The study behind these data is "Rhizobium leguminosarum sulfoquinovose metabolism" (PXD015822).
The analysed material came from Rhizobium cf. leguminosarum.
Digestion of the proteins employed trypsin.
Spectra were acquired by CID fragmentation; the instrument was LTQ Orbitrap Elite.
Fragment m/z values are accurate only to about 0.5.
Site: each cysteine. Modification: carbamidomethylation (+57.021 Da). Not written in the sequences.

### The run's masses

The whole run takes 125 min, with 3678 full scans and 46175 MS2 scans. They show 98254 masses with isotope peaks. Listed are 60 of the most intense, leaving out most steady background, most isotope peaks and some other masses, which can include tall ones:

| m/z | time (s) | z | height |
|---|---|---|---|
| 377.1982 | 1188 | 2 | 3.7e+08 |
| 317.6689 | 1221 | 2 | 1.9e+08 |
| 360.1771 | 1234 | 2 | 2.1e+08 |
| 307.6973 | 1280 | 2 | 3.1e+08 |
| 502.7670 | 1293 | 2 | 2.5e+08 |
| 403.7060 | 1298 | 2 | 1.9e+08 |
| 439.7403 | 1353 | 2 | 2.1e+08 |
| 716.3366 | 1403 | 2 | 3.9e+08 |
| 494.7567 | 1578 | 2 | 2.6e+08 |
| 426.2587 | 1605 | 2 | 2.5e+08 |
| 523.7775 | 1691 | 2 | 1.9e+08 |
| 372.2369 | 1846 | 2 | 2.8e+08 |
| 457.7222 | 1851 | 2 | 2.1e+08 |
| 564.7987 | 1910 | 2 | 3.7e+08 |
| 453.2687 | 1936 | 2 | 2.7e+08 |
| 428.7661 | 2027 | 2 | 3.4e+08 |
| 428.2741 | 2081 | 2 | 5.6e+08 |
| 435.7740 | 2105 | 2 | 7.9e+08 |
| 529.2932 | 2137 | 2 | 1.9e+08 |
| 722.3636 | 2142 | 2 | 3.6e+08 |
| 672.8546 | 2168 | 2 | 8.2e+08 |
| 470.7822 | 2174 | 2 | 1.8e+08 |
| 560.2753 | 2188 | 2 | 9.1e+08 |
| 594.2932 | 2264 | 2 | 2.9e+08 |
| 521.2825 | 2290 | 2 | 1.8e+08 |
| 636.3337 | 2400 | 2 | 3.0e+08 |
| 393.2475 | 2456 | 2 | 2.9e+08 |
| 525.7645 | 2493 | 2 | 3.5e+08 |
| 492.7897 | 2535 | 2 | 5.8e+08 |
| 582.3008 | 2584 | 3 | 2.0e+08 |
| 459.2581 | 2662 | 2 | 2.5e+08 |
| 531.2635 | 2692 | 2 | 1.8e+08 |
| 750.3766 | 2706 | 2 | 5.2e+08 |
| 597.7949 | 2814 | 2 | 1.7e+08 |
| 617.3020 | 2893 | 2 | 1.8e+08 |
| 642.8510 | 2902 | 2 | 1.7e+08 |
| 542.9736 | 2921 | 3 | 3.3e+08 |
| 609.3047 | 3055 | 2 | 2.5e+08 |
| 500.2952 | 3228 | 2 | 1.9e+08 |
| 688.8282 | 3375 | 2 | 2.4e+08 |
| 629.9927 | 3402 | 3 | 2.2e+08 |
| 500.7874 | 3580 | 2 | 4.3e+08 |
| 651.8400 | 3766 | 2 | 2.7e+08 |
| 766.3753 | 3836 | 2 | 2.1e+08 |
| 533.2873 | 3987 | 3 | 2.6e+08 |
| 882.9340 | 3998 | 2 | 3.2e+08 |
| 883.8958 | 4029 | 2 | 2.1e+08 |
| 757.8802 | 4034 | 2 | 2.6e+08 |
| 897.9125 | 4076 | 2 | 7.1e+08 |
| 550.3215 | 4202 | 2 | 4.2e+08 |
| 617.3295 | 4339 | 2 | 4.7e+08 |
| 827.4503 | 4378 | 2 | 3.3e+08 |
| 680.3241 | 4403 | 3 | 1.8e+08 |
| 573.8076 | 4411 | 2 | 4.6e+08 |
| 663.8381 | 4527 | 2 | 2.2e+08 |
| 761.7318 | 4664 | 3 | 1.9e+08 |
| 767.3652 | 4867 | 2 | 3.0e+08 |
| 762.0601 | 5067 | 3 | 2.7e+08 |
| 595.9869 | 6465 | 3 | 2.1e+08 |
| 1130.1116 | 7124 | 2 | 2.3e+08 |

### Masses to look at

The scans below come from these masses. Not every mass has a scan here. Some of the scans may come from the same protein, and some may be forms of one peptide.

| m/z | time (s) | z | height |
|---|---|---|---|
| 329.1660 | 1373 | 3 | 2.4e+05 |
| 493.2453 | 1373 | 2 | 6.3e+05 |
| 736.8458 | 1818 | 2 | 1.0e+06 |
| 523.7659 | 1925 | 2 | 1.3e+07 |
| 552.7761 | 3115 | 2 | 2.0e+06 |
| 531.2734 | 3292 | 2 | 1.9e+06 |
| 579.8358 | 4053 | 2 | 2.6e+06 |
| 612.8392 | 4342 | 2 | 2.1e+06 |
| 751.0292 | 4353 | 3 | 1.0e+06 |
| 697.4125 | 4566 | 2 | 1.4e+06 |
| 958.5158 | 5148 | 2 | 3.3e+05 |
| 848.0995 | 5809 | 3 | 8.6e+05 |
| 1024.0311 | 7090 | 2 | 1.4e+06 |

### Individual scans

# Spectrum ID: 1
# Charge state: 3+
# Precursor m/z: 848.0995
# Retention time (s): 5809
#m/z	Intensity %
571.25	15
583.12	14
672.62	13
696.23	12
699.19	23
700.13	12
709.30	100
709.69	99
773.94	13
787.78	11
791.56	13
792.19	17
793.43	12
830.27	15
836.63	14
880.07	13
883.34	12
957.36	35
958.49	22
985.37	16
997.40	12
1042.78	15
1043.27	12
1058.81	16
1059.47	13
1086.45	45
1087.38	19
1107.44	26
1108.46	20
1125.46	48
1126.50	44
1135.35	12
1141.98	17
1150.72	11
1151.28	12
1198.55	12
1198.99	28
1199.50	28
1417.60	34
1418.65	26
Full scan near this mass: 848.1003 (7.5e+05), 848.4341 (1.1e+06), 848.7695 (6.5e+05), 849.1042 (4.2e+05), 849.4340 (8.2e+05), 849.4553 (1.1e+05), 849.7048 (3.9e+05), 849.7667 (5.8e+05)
Sequence: ELAIKPDMVQPAYEDPADWIIK, probable, 90%
Source protein: Transglutaminase family protein (HLI17_04460, A0A7Y2R1D3, Rhizobium laguerreae)
Assigned peaks: {"y12^2+": 709.30, "y8": 957.36, "y8 isotope": 958.49, "b9": 997.40, "y18^2+": 1058.81, "y9": 1086.45, "y9 isotope": 1087.38, "b10-H2O": 1107.44, "b10-H2O isotope": 1108.46, "b10": 1125.46, "y20^2+": 1150.72, "y12": 1417.60, "y12 isotope": 1418.65}

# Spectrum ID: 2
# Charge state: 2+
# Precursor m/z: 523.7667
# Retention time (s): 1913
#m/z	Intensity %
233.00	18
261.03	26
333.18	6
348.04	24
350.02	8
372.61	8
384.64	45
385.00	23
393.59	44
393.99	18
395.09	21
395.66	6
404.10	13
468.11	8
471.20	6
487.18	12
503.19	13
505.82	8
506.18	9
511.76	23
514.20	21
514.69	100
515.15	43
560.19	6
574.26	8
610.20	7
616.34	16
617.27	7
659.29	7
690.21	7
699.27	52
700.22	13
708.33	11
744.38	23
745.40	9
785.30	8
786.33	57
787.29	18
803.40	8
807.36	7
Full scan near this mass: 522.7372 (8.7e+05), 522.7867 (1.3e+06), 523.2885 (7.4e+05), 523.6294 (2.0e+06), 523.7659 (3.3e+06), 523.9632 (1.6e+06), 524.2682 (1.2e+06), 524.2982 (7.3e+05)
Sequence: LFSPDGPTGR, likely, 80%
Source protein: Transglutaminase family protein (HLI17_04460, A0A7Y2R1D3, Rhizobium laguerreae), if the peptide is right
Assigned peaks: {"a2": 233.00, "b2": 261.03, "y3": 333.18, "b3": 348.04, "y7^2+": 350.02, "y8-H2O^2+": 384.64, "y8^2+": 393.59, "y5": 487.18, "parent-H2O^2+": 514.69, "b5": 560.19, "b6": 617.27, "y7": 699.27, "y7 isotope": 700.22, "y8": 786.33, "y8 isotope": 787.29}

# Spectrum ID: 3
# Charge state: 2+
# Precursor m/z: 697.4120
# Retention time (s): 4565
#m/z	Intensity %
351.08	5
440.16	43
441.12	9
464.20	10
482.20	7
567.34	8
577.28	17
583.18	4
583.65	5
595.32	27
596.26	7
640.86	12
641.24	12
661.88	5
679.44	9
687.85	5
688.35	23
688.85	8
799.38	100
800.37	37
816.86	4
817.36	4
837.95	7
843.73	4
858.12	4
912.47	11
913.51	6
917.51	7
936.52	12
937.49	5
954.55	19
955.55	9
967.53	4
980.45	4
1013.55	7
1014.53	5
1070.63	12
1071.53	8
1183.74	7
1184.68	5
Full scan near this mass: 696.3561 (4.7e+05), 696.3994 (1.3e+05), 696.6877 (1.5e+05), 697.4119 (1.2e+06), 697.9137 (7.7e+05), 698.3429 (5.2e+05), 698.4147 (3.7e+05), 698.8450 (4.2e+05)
Sequence: LPLGTLPYVPPAR, confident, 99%
Source protein: Transglutaminase family protein (HLI17_04460, A0A7Y2R1D3, Rhizobium laguerreae)
Assigned peaks: {"y4": 440.16, "y4 isotope": 441.12, "b5-H2O": 464.20, "b5": 482.20, "a6": 567.34, "b6-H2O": 577.28, "b6": 595.32, "b6 isotope": 596.26, "y12^2+": 640.86, "parent-H2O^2+": 688.35, "y7": 799.38, "y7 isotope": 800.37, "y8": 912.47, "y8 isotope": 913.51, "b9-H2O": 936.52, "b9": 954.55, "b9 isotope": 955.55, "y9": 1013.55, "y9 isotope": 1014.53, "y10": 1070.63, "y10 isotope": 1071.53, "y11": 1183.74, "y11 isotope": 1184.68}

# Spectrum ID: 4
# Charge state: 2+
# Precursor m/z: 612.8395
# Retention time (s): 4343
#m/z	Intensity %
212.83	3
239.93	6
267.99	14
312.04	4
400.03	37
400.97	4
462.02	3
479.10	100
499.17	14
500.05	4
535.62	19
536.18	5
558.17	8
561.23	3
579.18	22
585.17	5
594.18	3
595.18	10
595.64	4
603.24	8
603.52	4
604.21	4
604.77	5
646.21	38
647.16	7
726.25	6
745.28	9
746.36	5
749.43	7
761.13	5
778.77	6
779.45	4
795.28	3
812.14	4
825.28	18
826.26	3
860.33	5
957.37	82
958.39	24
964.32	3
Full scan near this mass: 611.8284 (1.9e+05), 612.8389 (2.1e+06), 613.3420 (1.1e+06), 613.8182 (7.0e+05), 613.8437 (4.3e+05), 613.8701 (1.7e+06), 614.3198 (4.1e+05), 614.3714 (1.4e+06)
Sequence: GPLPDVFVPAGR, confident, 99%
Source protein: Transglutaminase family protein (HLI17_04460, A0A7Y2R1D3, Rhizobium laguerreae)
Assigned peaks: {"b3": 267.99, "y4": 400.03, "y4 isotope": 400.97, "b5-H2O": 462.02, "y9^2+": 479.10, "y5": 499.17, "y5 isotope": 500.05, "y10^2+": 535.62, "b6-H2O": 561.23, "b6": 579.18, "y6": 646.21, "y6 isotope": 647.16, "b7": 726.25, "y7": 745.28, "b8": 825.28, "b8 isotope": 826.26, "y8": 860.33, "y9": 957.37, "y9 isotope": 958.39}

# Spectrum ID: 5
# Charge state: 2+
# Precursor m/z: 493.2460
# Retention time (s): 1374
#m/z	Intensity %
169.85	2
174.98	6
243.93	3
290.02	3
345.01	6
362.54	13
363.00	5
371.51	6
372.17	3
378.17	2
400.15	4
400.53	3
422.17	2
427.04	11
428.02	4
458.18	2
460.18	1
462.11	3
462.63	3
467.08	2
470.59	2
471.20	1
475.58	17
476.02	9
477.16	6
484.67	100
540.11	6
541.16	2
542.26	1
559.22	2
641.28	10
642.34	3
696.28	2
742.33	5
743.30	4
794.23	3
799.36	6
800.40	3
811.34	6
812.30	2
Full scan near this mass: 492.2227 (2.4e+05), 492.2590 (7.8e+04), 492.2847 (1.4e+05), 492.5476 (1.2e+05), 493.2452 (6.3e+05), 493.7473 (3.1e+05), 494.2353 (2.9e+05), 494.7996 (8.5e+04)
Sequence: WGTTLHDR, confident, 99%
Source protein: Transglutaminase family protein (HLI17_04460, A0A7Y2R1D3, Rhizobium laguerreae)
Assigned peaks: {"y1": 174.98, "b2": 243.93, "y2": 290.02, "b3": 345.01, "y6-H2O^2+": 362.54, "y7^2+": 400.15, "y3": 427.04, "y4": 540.11, "y5": 641.28, "y5 isotope": 642.34, "y6": 742.33, "y7": 799.36, "y7 isotope": 800.40, "b7": 811.34, "b7 isotope": 812.30}

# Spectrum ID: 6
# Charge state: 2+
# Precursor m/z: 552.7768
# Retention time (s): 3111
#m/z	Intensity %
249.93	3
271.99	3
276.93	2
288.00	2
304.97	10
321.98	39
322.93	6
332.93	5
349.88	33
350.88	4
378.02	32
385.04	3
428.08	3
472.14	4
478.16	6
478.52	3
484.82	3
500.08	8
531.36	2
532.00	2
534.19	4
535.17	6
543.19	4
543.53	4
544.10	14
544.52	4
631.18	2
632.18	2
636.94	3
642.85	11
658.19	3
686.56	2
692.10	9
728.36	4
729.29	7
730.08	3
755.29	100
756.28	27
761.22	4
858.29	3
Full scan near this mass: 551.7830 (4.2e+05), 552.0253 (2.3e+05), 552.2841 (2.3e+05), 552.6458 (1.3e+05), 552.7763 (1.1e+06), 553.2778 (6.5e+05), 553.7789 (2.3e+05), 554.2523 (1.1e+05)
Sequence: WYPGESLPR, possible, 45%
Source protein: Transglutaminase family protein (HLI17_04460, A0A7Y2R1D3, Rhizobium laguerreae), if the peptide is right
Assigned peaks: {"y2": 271.99, "a2": 321.98, "b2": 349.88, "b2 isotope": 350.88, "y7^2+": 378.02, "y3": 385.04, "y4": 472.14, "y6": 658.19, "a6": 692.10, "y7": 755.29, "y7 isotope": 756.28}

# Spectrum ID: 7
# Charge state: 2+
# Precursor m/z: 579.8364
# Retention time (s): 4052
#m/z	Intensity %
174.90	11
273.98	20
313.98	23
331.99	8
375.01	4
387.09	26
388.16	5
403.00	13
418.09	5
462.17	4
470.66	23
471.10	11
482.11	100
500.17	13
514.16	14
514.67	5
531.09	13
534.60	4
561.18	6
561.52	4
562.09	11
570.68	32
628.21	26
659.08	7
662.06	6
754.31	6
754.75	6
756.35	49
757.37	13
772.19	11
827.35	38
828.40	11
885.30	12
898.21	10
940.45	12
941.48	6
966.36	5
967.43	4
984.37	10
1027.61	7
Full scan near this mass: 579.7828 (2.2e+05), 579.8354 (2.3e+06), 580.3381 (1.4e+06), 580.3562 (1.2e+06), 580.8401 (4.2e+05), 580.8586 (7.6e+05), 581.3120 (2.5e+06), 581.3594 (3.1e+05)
Sequence: MSLAQQLLVR, confident, 99%
Source protein: Transglutaminase family protein (HLI17_04460, A0A7Y2R1D3, Rhizobium laguerreae)
Assigned peaks: {"y1": 174.90, "y2": 273.98, "b3-H2O": 313.98, "b3": 331.99, "a4": 375.01, "y3": 387.09, "y3 isotope": 388.16, "b4": 403.00, "y8^2+": 470.66, "y4-H2O": 482.11, "y4": 500.17, "y9^2+": 514.67, "b5": 531.09, "parent-H2O^2+": 570.68, "y5": 628.21, "b6": 659.08, "b7-H2O": 754.31, "y6": 756.35, "y6 isotope": 757.37, "b7": 772.19, "y7": 827.35, "y7 isotope": 828.40, "b8": 885.30, "y8": 940.45, "y8 isotope": 941.48, "b9-H2O": 966.36, "b9": 984.37}

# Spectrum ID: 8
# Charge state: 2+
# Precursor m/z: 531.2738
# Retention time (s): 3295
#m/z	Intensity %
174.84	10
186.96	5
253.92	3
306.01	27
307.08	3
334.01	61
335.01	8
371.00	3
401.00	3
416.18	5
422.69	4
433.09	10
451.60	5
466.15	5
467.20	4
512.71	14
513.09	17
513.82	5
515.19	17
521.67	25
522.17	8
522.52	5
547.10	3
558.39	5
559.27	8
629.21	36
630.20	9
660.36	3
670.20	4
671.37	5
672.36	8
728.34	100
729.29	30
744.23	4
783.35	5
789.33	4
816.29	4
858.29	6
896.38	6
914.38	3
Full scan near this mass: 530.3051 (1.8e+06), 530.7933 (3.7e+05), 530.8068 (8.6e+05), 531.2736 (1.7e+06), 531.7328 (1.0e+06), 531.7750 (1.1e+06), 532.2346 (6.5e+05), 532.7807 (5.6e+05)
Sequence: FWVNPVDGK, confident, 99%
Source protein: Transglutaminase family protein (HLI17_04460, A0A7Y2R1D3, Rhizobium laguerreae)
Assigned peaks: {"y2-NH3": 186.96, "a2": 306.01, "b2": 334.01, "b3": 433.09, "y5": 515.19, "parent-H2O^2+": 522.17, "b4": 547.10, "y6": 629.21, "y6 isotope": 630.20, "y7": 728.34, "y7 isotope": 729.29, "b7": 858.29, "y8-H2O": 896.38, "y8": 914.38}

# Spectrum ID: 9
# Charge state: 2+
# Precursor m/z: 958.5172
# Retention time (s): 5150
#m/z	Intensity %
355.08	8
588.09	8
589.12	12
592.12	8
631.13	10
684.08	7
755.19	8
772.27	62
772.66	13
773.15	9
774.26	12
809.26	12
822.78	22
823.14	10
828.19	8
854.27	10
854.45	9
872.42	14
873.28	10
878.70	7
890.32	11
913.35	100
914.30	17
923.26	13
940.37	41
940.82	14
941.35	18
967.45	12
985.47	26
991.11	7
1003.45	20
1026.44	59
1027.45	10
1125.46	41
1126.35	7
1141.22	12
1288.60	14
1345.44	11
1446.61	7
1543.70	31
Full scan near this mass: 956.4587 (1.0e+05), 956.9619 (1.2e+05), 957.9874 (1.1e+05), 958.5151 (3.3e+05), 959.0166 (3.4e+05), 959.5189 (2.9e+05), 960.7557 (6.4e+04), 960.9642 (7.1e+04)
Sequence: GLTTPTGYVLPVQAWNAK, confident, 99%
Source protein: Transglutaminase family protein (HLI17_04460, A0A7Y2R1D3, Rhizobium laguerreae)
Assigned peaks: {"b4-H2O": 355.08, "y5": 589.12, "y14^2+": 772.27, "b8-NH3": 774.26, "y15^2+": 822.78, "b9-H2O": 872.42, "b9-H2O isotope": 873.28, "b9": 890.32, "y8": 913.35, "y8 isotope": 914.30, "b10-H2O": 985.47, "b10": 1003.45, "y9": 1026.44, "y9 isotope": 1027.45, "y10": 1125.46, "y10 isotope": 1126.35, "y11": 1288.60, "y13": 1446.61, "y14": 1543.70}

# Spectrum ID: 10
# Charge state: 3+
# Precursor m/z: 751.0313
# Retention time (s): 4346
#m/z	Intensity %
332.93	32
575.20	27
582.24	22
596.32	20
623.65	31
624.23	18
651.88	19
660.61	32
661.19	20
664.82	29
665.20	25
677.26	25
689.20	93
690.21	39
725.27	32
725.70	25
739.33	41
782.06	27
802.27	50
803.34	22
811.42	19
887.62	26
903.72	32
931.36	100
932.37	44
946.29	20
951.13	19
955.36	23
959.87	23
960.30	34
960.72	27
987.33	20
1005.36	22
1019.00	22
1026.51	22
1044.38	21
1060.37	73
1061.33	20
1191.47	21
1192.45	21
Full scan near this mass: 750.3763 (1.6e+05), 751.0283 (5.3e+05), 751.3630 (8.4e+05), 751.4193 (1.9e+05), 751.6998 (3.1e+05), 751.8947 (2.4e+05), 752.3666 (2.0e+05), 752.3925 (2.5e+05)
Sequence: ITKPFSDESWEELNELGEK, confident, 99%
Source protein: Transglutaminase family protein (HLI17_04460, A0A7Y2R1D3, Rhizobium laguerreae)
Assigned peaks: {"y3": 332.93, "y5": 575.20, "b10^2+": 596.32, "y10^2+": 623.65, "b11-H2O^2+": 651.88, "b11^2+": 660.61, "y6": 689.20, "y6 isotope": 690.21, "b12^2+": 725.27, "b13^2+": 782.06, "y7": 802.27, "y7 isotope": 803.34, "b15^2+": 903.72, "y8": 931.36, "y8 isotope": 932.37, "y16-NH3^2+ or y16-H2O^2+": 946.29, "y16^2+": 955.36, "b16^2+": 960.30, "b9-H2O": 987.33, "b9": 1005.36, "y17^2+": 1019.00, "b18-NH3^2+ or b18-H2O^2+": 1044.38, "y9": 1060.37, "y9 isotope": 1061.33, "b10": 1191.47}

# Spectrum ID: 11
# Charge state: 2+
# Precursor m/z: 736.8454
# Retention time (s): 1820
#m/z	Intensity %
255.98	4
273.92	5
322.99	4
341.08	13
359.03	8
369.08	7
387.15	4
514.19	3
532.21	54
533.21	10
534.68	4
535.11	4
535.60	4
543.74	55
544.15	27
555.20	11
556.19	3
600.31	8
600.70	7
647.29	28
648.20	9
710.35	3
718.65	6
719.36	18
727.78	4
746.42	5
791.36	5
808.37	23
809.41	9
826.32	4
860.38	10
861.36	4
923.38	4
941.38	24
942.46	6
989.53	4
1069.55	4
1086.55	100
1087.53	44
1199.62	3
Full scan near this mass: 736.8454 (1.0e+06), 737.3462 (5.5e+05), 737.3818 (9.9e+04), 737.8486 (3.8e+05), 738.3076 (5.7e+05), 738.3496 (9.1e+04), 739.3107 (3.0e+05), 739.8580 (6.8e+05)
Sequence: EGSLPENVDPSNSK, confident, 99%
Source protein: Transglutaminase family protein (HLI17_04460, A0A7Y2R1D3, Rhizobium laguerreae)
Assigned peaks: {"b3-H2O": 255.98, "a4": 359.03, "b4-H2O": 369.08, "b4": 387.15, "y5-H2O": 514.19, "y5": 532.21, "y5 isotope": 533.21, "y10-H2O^2+": 534.68, "y10^2+": 543.74, "y11^2+": 600.31, "y6": 647.29, "y6 isotope": 648.20, "b7-NH3": 710.35, "parent-H2O^2+": 727.78, "y7": 746.42, "b8-H2O": 808.37, "b8-H2O isotope": 809.41, "b8": 826.32, "y8": 860.38, "y8 isotope": 861.36, "b9-H2O": 923.38, "b9": 941.38, "b9 isotope": 942.46, "y9": 989.53, "y10-NH3": 1069.55, "y10": 1086.55, "y10 isotope": 1087.53, "y11": 1199.62}

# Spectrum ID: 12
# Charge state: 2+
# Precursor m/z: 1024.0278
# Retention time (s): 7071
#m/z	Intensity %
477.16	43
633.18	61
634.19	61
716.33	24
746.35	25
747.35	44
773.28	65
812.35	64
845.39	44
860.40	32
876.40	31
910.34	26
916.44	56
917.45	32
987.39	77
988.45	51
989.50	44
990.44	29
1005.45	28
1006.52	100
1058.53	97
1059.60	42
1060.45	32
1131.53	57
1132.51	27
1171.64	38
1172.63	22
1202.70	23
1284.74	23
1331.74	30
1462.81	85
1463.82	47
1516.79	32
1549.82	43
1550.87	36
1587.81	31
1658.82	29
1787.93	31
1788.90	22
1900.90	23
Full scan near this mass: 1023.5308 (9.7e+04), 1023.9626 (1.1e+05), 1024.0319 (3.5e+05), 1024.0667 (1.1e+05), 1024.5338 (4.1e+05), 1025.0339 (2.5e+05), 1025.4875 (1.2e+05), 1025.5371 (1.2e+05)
Sequence: IEDYLELIAAAENAAAELK, confident, 99%
Source protein: Transglutaminase family protein (HLI17_04460, A0A7Y2R1D3, Rhizobium laguerreae)
Assigned peaks: {"b5": 634.19, "y7": 716.33, "b6-NH3": 746.35, "y8": 845.39, "b7": 876.40, "y9": 916.44, "y9 isotope": 917.45, "y10": 987.39, "y10 isotope": 988.45, "y11": 1058.53, "y11 isotope": 1059.60, "b10": 1131.53, "b10 isotope": 1132.51, "y12": 1171.64, "y12 isotope": 1172.63, "b11": 1202.70, "y13": 1284.74, "b12": 1331.74, "b14": 1516.79, "b15": 1587.81, "b16": 1658.82, "b17": 1787.93, "b17 isotope": 1788.90, "b18": 1900.90}

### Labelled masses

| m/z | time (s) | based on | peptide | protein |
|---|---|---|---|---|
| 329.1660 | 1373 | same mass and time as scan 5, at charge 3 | WGTTLHDR | Transglutaminase family protein (A0A7Y2R1D3) |
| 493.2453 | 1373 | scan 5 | WGTTLHDR | Transglutaminase family protein (A0A7Y2R1D3) |
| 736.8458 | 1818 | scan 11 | EGSLPENVDPSNSK | Transglutaminase family protein (A0A7Y2R1D3) |
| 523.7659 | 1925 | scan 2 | LFSPDGPTGR (uncertain) | Transglutaminase family protein (A0A7Y2R1D3), if the peptide is right |
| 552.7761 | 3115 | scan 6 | WYPGESLPR (only a guess) | Transglutaminase family protein (A0A7Y2R1D3), if the peptide is right |
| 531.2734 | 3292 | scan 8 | FWVNPVDGK | Transglutaminase family protein (A0A7Y2R1D3) |
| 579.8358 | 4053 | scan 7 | MSLAQQLLVR | Transglutaminase family protein (A0A7Y2R1D3) |
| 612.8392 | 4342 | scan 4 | GPLPDVFVPAGR | Transglutaminase family protein (A0A7Y2R1D3) |
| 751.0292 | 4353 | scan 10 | ITKPFSDESWEELNELGEK | Transglutaminase family protein (A0A7Y2R1D3) |
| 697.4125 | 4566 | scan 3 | LPLGTLPYVPPAR | Transglutaminase family protein (A0A7Y2R1D3) |
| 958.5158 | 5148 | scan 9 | GLTTPTGYVLPVQAWNAK | Transglutaminase family protein (A0A7Y2R1D3) |
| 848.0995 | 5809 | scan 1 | ELAIKPDMVQPAYEDPADWIIK | Transglutaminase family protein (A0A7Y2R1D3) |
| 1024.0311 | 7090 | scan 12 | IEDYLELIAAAENAAAELK | Transglutaminase family protein (A0A7Y2R1D3) |

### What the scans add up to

- Scans 1, 3, 4, 5, 7, 8, 9, 10, 11 and 12: 10 peptides of Transglutaminase family protein (HLI17_04460, A0A7Y2R1D3, Rhizobium laguerreae). These scans cover residues 299-317, 438-473, 490-507, 539-551, 565-576, 627-645, 855-864, 870-878 and 882-889 of its 1108 residues. Scans 2 and 6 may belong here too.